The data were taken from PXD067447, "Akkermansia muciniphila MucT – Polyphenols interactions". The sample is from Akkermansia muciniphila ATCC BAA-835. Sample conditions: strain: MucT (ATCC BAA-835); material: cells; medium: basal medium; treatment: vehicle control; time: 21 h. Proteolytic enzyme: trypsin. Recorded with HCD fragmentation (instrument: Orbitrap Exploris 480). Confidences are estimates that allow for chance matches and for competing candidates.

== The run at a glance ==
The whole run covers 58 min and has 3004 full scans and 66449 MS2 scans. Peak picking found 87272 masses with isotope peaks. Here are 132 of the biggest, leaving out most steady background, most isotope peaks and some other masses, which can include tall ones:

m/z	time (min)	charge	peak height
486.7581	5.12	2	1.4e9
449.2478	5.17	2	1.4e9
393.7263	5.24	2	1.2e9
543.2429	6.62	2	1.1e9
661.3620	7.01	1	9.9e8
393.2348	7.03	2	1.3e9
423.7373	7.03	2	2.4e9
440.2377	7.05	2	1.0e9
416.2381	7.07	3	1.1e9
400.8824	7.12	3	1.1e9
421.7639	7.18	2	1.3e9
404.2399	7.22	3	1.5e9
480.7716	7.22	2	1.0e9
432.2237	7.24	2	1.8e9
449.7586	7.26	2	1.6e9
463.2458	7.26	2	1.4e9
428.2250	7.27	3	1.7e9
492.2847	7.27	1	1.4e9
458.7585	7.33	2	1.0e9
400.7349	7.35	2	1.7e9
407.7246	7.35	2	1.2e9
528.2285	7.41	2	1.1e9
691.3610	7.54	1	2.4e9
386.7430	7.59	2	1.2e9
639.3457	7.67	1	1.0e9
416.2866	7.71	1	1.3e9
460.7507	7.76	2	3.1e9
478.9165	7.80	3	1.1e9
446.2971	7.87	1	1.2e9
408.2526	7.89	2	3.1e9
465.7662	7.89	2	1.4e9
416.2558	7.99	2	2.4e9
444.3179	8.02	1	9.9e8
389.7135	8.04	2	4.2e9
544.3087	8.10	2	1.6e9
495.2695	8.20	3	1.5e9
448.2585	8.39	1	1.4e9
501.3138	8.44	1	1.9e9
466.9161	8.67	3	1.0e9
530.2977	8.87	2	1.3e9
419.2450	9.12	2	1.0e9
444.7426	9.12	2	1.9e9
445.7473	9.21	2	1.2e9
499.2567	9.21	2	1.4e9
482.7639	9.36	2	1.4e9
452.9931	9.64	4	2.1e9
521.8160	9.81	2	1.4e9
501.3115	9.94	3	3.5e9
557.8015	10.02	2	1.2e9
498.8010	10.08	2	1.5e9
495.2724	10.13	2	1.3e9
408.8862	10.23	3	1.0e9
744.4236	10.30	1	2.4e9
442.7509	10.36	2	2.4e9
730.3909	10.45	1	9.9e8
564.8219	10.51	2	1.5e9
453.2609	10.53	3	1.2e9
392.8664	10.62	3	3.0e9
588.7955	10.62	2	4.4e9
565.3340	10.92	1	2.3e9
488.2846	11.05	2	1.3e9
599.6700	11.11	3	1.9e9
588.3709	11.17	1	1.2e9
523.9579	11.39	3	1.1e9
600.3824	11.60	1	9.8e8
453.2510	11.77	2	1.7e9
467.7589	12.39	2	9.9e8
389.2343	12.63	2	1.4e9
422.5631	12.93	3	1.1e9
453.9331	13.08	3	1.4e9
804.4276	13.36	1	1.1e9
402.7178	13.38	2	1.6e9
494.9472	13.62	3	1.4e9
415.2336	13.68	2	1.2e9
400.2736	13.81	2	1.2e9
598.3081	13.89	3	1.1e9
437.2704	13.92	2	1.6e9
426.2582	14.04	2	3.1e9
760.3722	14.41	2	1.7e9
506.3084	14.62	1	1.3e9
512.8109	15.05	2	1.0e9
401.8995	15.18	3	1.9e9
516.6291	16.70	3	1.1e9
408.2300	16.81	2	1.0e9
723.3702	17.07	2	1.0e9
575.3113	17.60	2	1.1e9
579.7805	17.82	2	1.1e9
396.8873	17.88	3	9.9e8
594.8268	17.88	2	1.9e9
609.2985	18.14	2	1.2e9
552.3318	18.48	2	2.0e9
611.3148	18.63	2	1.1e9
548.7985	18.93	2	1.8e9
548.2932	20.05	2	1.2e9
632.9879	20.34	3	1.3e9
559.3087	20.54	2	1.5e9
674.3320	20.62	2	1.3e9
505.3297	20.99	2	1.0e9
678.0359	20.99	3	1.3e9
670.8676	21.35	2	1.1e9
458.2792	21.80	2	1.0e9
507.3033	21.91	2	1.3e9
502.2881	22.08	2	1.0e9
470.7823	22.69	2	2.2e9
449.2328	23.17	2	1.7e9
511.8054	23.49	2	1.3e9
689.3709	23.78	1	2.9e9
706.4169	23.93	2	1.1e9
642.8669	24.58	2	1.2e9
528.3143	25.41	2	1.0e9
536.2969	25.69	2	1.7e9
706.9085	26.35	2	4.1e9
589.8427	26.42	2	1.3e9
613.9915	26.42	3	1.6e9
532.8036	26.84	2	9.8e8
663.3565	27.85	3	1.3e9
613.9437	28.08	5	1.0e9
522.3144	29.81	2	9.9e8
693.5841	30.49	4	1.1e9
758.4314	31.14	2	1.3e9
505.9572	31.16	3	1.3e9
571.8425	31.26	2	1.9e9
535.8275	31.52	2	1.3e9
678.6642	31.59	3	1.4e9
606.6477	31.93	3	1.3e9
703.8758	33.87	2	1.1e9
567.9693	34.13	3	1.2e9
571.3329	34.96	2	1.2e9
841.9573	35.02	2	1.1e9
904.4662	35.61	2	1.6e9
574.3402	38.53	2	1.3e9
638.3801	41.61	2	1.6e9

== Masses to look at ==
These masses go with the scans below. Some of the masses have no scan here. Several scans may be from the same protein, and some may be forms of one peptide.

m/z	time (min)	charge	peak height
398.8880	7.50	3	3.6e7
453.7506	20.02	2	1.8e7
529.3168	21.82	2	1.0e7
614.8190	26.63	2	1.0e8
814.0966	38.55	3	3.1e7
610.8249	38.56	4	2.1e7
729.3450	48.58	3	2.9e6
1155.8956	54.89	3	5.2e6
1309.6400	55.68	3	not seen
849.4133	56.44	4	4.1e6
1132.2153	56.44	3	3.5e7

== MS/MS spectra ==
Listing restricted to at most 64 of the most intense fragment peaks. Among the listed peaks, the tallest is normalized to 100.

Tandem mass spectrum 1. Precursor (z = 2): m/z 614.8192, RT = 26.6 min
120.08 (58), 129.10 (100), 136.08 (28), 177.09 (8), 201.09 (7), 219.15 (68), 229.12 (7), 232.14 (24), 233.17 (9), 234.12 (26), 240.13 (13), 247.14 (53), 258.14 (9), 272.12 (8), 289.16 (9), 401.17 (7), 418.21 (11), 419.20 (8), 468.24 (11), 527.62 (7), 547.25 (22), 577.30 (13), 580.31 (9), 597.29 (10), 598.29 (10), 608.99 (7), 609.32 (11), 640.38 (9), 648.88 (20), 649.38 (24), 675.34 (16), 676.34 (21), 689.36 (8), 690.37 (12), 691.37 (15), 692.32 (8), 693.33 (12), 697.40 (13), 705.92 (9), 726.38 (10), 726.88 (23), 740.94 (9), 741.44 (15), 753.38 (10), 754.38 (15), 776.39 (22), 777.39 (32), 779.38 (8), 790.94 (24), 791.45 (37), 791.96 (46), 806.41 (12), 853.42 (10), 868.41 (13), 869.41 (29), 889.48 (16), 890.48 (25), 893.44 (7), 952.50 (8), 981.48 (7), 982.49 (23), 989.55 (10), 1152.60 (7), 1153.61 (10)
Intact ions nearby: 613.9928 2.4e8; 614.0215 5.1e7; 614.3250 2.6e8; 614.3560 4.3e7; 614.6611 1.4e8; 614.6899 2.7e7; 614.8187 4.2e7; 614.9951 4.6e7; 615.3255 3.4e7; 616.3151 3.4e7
Suggested sequence: VFIDGVEKYSA picked at isotope +1
P(correct): 90%
Also possible: none
Source protein: N-acetylglucosamine-6-phosphate deacetylase (Amuc_0948, B2UQP5)
Matched peaks: imm(F) (120.08), imm(Y) (136.08), y2 (177.09), a2 (219.15), b2 (247.14), int(DGV) (272.12), int(DGVE) (401.17), y4 (468.24), y5 (597.29), y5 iso1 (598.29), y7 (753.38), y7 iso1 (754.38), y8 (868.41), y8 iso1 (869.41), y9 (981.48), y9 iso1 (982.49)

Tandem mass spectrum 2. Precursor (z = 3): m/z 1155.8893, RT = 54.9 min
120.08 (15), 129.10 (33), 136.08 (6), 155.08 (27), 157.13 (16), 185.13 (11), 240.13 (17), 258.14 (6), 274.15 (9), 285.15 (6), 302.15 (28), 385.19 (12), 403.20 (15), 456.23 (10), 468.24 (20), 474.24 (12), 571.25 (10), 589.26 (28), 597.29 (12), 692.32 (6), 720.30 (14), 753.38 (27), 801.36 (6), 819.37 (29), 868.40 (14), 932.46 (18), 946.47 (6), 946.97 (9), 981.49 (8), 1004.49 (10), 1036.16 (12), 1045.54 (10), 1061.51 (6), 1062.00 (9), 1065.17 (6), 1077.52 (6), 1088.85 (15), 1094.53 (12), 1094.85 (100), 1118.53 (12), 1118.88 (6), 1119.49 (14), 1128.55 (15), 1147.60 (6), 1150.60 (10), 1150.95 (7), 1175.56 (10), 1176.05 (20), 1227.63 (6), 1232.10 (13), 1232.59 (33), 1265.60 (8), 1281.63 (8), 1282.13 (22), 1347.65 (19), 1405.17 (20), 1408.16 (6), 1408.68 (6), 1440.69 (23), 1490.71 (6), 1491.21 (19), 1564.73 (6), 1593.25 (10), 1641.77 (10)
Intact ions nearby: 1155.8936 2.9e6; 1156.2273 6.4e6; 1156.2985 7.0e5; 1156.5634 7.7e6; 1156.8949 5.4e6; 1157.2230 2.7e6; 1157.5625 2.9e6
Suggested sequence: IAPGFTADMVLLDDDFNTC[+71.0371]KVFIDGVEKYSA
P(correct): 35%
Also possible: none
Source protein: N-acetylglucosamine-6-phosphate deacetylase (Amuc_0948, B2UQP5), if the peptide is right
Matched peaks: imm(F) (120.08), imm(Y) (136.08), a2 (157.13), b2 (185.13), int(PGF) (302.15), int(PGFT) (403.20), y4 (468.24), int(PGFTA) (474.24), int(PGFTAD) (589.26), y5 (597.29), y7 (753.38), y8 (868.40), y16++ (946.47), y16++ iso1 (946.97), y9 (981.49), y18++ (1061.51), y29+++ (1094.53), y10 (1128.55), y20++ (1175.56), y20++ iso1 (1176.05), y11 (1227.63), y21++ (1232.10), y21++ iso1 (1232.59), y22++ (1281.63), y22++ iso1 (1282.13), y26++ (1490.71), b27-NH3++ (1491.21)

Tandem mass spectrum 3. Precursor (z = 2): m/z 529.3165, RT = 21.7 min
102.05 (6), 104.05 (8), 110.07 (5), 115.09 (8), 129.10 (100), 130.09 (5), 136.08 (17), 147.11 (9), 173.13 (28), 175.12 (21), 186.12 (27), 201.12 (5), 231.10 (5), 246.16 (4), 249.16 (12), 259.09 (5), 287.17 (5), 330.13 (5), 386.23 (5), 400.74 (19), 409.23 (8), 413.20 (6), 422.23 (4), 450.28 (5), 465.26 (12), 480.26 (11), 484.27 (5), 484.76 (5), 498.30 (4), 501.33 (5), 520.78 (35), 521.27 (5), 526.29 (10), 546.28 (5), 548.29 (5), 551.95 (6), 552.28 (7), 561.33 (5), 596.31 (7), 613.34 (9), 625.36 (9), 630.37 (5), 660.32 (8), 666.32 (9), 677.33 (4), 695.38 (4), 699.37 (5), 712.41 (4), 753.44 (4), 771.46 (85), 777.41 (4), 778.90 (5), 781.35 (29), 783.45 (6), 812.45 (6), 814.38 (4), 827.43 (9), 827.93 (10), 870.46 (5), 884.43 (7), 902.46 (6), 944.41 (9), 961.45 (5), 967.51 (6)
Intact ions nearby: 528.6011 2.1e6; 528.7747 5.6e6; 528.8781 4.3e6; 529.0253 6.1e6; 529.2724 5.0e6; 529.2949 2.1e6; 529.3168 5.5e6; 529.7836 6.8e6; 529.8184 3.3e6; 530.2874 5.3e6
Suggested sequence: TGKPLSDLVK
P(correct): 99%
Also possible: none
Source protein: N-acetylglucosamine-6-phosphate deacetylase (Amuc_0948, B2UQP5)
Matched peaks: y1-H2O (129.10), y1-NH3 (130.09), y1 (147.11), b5++ (249.16), b3 (287.17), y7++ (386.23), int(PLSD) (413.20), y8++ (450.28), int(PLSDL) (526.29), y5 (561.33), int(PLSDLV) (625.36), b7 (699.37), y7-H2O (753.44), y7 (771.46), b8 (812.45)

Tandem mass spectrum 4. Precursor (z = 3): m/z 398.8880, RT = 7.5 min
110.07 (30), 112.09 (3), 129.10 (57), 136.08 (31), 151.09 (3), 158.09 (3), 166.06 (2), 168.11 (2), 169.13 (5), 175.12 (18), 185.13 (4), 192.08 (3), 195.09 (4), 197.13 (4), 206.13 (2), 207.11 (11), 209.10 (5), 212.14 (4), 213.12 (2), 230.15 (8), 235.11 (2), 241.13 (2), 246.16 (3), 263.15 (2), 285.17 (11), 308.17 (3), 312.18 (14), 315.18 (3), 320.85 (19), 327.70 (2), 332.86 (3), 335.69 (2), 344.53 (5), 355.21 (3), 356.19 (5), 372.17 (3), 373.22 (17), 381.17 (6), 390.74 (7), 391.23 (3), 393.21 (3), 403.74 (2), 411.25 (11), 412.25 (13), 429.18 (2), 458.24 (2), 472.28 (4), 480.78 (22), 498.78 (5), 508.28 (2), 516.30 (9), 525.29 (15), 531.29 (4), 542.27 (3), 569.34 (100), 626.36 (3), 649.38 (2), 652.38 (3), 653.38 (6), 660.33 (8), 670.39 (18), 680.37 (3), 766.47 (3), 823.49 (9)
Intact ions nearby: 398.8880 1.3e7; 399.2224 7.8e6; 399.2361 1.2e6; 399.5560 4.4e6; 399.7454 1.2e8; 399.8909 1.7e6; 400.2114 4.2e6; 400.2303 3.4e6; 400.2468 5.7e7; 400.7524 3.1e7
Suggested sequence: YAHGLKNVHR
P(correct): 99%
Also possible: none
Source protein: N-acetylglucosamine-6-phosphate deacetylase (Amuc_0948, B2UQP5)
Matched peaks: imm(H) (110.07), imm(R-NH3) (112.09), imm(Y) (136.08), y1-NH3 (158.09), y1 (175.12), y3++ (206.13), a2 (207.11), b2 (235.11), y4++ (263.15), int(HGL) (308.17), y2 (312.18), y8+++ (320.85), y9+++ (344.53), b3 (372.17), prec-NH3+++ (393.21), y7-NH3++ (403.74), y3 (411.25), y7++ (412.25), b4 (429.18), y8++ (480.78), y9++ (516.30), y4 (525.29), b5 (542.27), y5 (653.38), y6 (766.47), y7 (823.49)

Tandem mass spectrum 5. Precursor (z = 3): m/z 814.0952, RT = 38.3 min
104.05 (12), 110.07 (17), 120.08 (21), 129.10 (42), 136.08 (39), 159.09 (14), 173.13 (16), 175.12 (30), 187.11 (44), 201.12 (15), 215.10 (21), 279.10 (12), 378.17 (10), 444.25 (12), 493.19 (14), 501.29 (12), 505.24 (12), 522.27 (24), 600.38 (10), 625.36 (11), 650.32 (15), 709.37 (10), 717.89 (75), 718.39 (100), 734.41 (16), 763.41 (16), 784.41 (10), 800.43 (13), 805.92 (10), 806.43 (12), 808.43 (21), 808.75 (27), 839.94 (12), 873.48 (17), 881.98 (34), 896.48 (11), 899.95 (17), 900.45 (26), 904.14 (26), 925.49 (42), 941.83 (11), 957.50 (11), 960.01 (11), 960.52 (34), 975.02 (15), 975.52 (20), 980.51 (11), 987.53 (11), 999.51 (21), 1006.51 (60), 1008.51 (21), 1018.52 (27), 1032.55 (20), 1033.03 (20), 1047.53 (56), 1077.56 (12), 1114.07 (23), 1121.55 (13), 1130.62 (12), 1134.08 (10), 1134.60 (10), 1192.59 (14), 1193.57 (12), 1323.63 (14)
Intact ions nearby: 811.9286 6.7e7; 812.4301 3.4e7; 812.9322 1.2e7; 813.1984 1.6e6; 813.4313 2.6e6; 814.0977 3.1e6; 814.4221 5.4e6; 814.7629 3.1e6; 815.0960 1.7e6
Suggested sequence: MRRPPIPGLVMADGWLQPYSR
P(correct): 90%
Also possible: none
Source protein: 1,4-alpha-glucan branching enzyme (Amuc_1751, B2UML3)
Matched peaks: imm(M) (104.05), imm(Y) (136.08), imm(W) (159.09), y1 (175.12), b3 (444.25), b9-NH3++ (501.29), y4-NH3 (505.24), y4 (522.27), y5 (650.32), b13-NH3++ (709.37), b13++ (717.89), b13++ iso1 (718.39), b6-NH3 (734.41), y6 (763.41), prec-NH3+++ (808.43), b17++ (960.01), y8 (1006.51), y9 (1121.55), y10 (1192.59), y11 (1323.63)

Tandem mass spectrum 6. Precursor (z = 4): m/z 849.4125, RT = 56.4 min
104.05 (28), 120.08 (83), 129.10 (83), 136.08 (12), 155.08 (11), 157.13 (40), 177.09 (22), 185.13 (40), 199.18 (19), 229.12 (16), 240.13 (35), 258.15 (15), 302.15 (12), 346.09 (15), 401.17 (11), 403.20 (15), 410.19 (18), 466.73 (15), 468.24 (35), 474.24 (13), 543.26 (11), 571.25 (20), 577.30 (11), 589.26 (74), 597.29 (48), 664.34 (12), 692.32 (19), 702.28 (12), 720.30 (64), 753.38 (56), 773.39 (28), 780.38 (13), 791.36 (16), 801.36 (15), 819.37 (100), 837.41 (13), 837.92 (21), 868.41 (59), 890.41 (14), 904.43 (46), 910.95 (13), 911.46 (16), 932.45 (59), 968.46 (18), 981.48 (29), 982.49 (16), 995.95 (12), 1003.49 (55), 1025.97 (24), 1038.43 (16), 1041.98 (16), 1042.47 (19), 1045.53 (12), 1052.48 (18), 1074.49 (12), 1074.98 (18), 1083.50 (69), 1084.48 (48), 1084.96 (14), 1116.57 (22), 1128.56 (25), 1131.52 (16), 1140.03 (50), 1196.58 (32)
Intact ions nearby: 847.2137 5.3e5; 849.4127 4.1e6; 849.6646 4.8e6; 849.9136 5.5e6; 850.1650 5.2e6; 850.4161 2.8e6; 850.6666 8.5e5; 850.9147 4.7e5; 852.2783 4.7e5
Suggested sequence: IAPGFTADMVLLDDDFNTCKVFIDGVEKYSA
P(correct): 99%
Also possible: none
Source protein: N-acetylglucosamine-6-phosphate deacetylase (Amuc_0948, B2UQP5)
Matched peaks: imm(M) (104.05), imm(F) (120.08), imm(Y) (136.08), int(PG) (155.08), a2 (157.13), y2 (177.09), b2 (185.13), int(LD) (229.12), int(EK-H2O) (240.13), int(EK) (258.15), int(PGF) (302.15), int(DDD) (346.09), int(DGVE) (401.17), int(PGFT) (403.20), y4 (468.24), int(PGFTA) (474.24), int(PGFTAD) (589.26), y5 (597.29), y7 (753.38), b8 (773.39), y15++ (837.41), y15++ iso1 (837.92), y8 (868.41), b9 (904.43), y16++ (910.95), y17++ (968.46), y9 (981.48), b10 (1003.49), y18++ (1025.97), y19-H2O++ (1074.49), y19-NH3++ (1074.98), y19++ (1083.50), b11 (1116.57), y10 (1128.56), y20-NH3++ (1131.52), y20++ (1140.03), y21++ (1196.58)

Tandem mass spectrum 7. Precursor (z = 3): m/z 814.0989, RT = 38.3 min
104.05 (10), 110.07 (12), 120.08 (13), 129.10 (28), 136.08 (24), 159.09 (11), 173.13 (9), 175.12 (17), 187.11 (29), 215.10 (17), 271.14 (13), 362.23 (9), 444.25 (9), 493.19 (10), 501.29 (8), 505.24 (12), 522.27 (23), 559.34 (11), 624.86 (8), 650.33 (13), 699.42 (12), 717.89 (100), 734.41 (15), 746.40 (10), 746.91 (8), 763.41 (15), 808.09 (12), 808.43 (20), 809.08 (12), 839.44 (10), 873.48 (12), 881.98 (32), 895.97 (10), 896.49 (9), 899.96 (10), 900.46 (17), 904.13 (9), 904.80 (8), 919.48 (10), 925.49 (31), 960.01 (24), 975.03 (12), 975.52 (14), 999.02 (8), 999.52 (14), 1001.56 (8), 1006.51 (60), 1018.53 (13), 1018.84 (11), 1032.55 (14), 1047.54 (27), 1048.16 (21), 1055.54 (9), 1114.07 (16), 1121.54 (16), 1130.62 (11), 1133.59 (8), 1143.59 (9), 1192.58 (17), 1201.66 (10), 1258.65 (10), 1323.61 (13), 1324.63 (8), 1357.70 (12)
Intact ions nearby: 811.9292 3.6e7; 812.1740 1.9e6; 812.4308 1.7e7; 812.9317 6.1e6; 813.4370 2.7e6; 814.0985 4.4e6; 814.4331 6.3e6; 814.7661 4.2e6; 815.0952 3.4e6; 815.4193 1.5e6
The same precursor as scan 5 and at about the same time. Recurring here: scan 5's y1, y4, y5, y6, y8, y9, y10 and y11.
Suggested sequence: MRRPPIPGLVMADGWLQPYSR
P(correct): 99%
Also possible: none
Source protein: 1,4-alpha-glucan branching enzyme (Amuc_1751, B2UML3)
Matched peaks: imm(M) (104.05), imm(Y) (136.08), imm(W) (159.09), y1 (175.12), b3 (444.25), b9-NH3++ (501.29), y4-NH3 (505.24), y4 (522.27), b10++ (559.34), b11++ (624.86), y5 (650.33), b13++ (717.89), b6-NH3 (734.41), b14++ (746.40), y6 (763.41), prec-H2O+++ (808.09), prec-NH3+++ (808.43), b15++ (839.44), b16++ (895.97), b17++ (960.01), y18++ (999.02), b18-H2O++ (999.52), b9-NH3 (1001.56), y8 (1006.51), y9 (1121.54), b20++ (1133.59), y10 (1192.58), y11 (1323.61)

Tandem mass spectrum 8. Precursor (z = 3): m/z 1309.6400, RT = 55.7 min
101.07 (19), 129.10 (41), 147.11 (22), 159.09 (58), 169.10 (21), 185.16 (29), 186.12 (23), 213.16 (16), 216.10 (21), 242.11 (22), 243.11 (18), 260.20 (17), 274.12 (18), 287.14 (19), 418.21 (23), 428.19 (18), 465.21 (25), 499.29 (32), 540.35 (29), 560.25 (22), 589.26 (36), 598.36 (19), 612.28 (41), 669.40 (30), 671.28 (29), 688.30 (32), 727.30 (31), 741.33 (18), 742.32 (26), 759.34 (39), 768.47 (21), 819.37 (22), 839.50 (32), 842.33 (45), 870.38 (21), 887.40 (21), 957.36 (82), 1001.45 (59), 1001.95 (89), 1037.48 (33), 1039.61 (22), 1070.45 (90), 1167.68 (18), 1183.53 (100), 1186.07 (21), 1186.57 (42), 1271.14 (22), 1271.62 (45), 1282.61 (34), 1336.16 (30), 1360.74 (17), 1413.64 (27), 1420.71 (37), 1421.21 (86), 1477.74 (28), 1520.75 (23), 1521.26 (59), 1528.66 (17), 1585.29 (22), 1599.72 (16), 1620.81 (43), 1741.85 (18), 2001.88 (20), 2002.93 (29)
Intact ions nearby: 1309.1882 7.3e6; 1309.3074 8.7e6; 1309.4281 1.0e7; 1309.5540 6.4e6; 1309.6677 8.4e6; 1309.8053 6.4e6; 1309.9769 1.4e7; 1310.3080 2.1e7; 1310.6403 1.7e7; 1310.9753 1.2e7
Suggested sequence: ATSWNQAQSLGLEGLGKIAPGFTADMVLLDDDFNTCK
P(correct): 99%
Also possible: none
Source protein: N-acetylglucosamine-6-phosphate deacetylase (Amuc_0948, B2UQP5)
Matched peaks: imm(Q) (101.07), y1-H2O (129.10), y1 (147.11), imm(W) (159.09), int(AP) (169.10), int(VL-CO) (185.16), int(GK) (186.12), int(VL) (213.16), int(QS) (216.10), b3-H2O (242.11), int(NQ) (243.11), int(SW) (274.12), int(AQS) (287.14), b4-H2O (428.19), y4 (465.21), b5 (560.25), int(PGFTAD) (589.26), y5 (612.28), b6-NH3 (671.28), b6 (688.30), y6 (727.30), b7-H2O (741.33), b7-NH3 (742.32), b7 (759.34), y7 (842.33), b8-NH3 (870.38), b8 (887.40), y8 (957.36), y18++ (1001.45), y18++ iso1 (1001.95), y9 (1070.45), y10 (1183.53), y22++ (1186.07), y22++ iso1 (1186.57), y24++ (1271.14), y11 (1282.61), y12 (1413.64), y27++ (1420.71), y27++ iso1 (1421.21), y29++ (1520.75), y29++ iso1 (1521.26), y13 (1528.66), y14 (1599.72), y18 (2001.88)

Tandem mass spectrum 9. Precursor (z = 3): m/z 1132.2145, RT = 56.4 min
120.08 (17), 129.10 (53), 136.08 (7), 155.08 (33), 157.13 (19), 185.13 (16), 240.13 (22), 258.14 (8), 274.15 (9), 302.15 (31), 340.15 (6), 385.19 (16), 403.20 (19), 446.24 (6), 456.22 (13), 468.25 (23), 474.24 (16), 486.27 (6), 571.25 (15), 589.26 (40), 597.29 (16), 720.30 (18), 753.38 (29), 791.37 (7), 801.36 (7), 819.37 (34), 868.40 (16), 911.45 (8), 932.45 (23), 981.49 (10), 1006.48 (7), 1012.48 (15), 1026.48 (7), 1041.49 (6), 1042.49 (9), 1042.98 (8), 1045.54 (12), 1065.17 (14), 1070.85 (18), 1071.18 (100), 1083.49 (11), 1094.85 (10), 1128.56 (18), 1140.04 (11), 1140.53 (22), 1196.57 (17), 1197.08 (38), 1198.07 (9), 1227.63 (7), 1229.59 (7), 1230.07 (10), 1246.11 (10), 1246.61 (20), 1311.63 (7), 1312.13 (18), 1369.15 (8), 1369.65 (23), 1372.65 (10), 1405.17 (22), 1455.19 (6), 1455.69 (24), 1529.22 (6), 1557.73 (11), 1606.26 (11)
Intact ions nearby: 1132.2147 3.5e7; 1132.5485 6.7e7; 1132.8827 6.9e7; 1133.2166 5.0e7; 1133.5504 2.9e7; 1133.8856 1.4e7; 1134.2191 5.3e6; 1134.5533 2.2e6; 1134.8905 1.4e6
The same neutral mass as scan 6, in a different charge state and at about the same time. The peaks in common include that scan's y5, y7, y8, y9, y10, y19++, y20++ and y21++.
Suggested sequence: IAPGFTADMVLLDDDFNTCKVFIDGVEKYSA
P(correct): 99%
Also possible: none
Source protein: N-acetylglucosamine-6-phosphate deacetylase (Amuc_0948, B2UQP5)
Matched peaks: imm(F) (120.08), imm(Y) (136.08), a2 (157.13), b2 (185.13), int(PGF) (302.15), y3 (340.15), int(PGFT) (403.20), y4 (468.25), int(PGFTA) (474.24), b5 (486.27), int(PGFTAD) (589.26), y5 (597.29), y7 (753.38), y8 (868.40), y9 (981.49), y19++ (1083.49), y10 (1128.56), y20++ (1140.04), y20++ iso1 (1140.53), y21++ (1196.57), y21++ iso1 (1197.08), y11 (1227.63), y22++ (1246.11), y22++ iso1 (1246.61), y23++ (1311.63), y23++ iso1 (1312.13), y24++ (1369.15), y24++ iso1 (1369.65), y26++ (1455.19), b27-NH3++ (1455.69)

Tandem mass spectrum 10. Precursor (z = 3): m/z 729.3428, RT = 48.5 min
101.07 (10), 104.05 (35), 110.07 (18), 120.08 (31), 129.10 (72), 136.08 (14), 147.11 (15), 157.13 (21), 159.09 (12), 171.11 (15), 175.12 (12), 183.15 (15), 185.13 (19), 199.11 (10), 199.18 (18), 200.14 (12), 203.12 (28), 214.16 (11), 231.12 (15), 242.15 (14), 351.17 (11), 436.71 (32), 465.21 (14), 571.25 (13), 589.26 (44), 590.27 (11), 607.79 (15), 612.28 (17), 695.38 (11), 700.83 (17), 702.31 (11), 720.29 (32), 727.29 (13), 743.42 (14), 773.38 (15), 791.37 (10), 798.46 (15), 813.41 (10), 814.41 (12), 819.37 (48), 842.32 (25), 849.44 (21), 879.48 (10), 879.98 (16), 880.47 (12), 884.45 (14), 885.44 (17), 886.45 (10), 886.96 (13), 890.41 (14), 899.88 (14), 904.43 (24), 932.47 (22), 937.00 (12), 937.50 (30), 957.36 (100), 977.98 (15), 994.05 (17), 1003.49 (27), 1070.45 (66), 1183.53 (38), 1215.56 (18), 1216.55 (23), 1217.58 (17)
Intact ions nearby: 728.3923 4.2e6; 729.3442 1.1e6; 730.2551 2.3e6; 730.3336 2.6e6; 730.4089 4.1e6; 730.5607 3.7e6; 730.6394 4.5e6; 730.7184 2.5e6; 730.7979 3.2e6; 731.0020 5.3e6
Relative to scan 6, this peptide measures about 1208.61 Da lighter. Shared peaks include that scan's b2, b8, b9 and b10.
Suggested sequence: IAPGFTADMVLLDDDFNTCK
P(correct): 99%
Also possible: none
Source protein: N-acetylglucosamine-6-phosphate deacetylase (Amuc_0948, B2UQP5)
Matched peaks: imm(M) (104.05), imm(F) (120.08), y1-H2O (129.10), y1 (147.11), a2 (157.13), b2 (185.13), y3 (351.17), y4 (465.21), int(PGFTAD) (589.26), y5 (612.28), b8 (773.38), b9 (904.43), y8 (957.36), b10 (1003.49), y9 (1070.45), y10 (1183.53)

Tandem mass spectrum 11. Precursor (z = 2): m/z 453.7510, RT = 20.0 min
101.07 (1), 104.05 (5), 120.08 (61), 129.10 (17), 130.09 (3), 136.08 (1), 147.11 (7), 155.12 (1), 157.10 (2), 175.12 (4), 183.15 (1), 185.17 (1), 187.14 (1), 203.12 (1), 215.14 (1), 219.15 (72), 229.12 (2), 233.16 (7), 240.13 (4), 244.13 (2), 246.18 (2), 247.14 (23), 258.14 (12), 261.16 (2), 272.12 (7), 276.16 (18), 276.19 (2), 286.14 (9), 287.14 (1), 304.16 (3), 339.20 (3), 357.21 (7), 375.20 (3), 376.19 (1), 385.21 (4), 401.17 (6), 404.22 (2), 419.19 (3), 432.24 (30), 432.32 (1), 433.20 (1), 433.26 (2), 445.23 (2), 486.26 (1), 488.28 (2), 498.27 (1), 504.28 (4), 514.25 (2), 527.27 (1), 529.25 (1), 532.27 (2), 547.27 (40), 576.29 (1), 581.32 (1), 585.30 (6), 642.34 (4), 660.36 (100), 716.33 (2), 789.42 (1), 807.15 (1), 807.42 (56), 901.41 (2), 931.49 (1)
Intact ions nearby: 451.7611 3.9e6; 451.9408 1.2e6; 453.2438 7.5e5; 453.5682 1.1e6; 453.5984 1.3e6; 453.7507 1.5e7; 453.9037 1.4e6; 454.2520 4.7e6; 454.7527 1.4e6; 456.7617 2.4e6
Suggested sequence: VFIDGVEK
P(correct): 99%
Also possible: none
Source protein: N-acetylglucosamine-6-phosphate deacetylase (Amuc_0948, B2UQP5)
Matched peaks: imm(F) (120.08), y1-H2O (129.10), y1-NH3 (130.09), y1 (147.11), int(GV) (157.10), a2 (219.15), int(ID) (229.12), int(FI-CO) (233.16), b2 (247.14), y2-H2O (258.14), int(FI) (261.16), int(DGV) (272.12), y2 (276.16), int(IDG) (286.14), y3-H2O (357.21), int(FID) (376.19), int(IDGV) (385.21), int(DGVE) (401.17), y7++ (404.22), y4 (432.24), prec-NH3++ (445.23), a5 (504.28), b5 (532.27), y5 (547.27), y6-H2O (642.34), y6 (660.36), y7-H2O (789.42), y7 (807.42)

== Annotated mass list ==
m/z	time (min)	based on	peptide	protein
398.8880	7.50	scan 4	YAHGLKNVHR	N-acetylglucosamine-6-phosphate deacetylase (B2UQP5)
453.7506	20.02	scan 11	VFIDGVEK	N-acetylglucosamine-6-phosphate deacetylase (B2UQP5)
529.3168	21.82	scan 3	TGKPLSDLVK	N-acetylglucosamine-6-phosphate deacetylase (B2UQP5)
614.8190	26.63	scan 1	VFIDGVEKYSA picked at isotope +1	N-acetylglucosamine-6-phosphate deacetylase (B2UQP5)
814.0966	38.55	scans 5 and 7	MRRPPIPGLVMADGWLQPYSR	1,4-alpha-glucan branching enzyme (B2UML3)
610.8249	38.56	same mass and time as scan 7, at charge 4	MRRPPIPGLVMADGWLQPYSR	1,4-alpha-glucan branching enzyme (B2UML3)
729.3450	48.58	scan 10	IAPGFTADMVLLDDDFNTCK	N-acetylglucosamine-6-phosphate deacetylase (B2UQP5)
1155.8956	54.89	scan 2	IAPGFTADMVLLDDDFNTC[+71.0371]KVFIDGVEKYSA (only a guess)	N-acetylglucosamine-6-phosphate deacetylase (B2UQP5), if the peptide is right
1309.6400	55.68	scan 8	ATSWNQAQSLGLEGLGKIAPGFTADMVLLDDDFNTCK	N-acetylglucosamine-6-phosphate deacetylase (B2UQP5)
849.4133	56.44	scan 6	IAPGFTADMVLLDDDFNTCKVFIDGVEKYSA	N-acetylglucosamine-6-phosphate deacetylase (B2UQP5)
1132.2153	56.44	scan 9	IAPGFTADMVLLDDDFNTCKVFIDGVEKYSA	N-acetylglucosamine-6-phosphate deacetylase (B2UQP5)

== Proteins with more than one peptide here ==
- Scans 1, 3, 4, 6, 8, 9, 10 and 11: 7 peptides of N-acetylglucosamine-6-phosphate deacetylase (Amuc_0948, B2UQP5). These scans cover residues 314-323 and 325-382 of its 382 residues. Scan 2 may belong here too.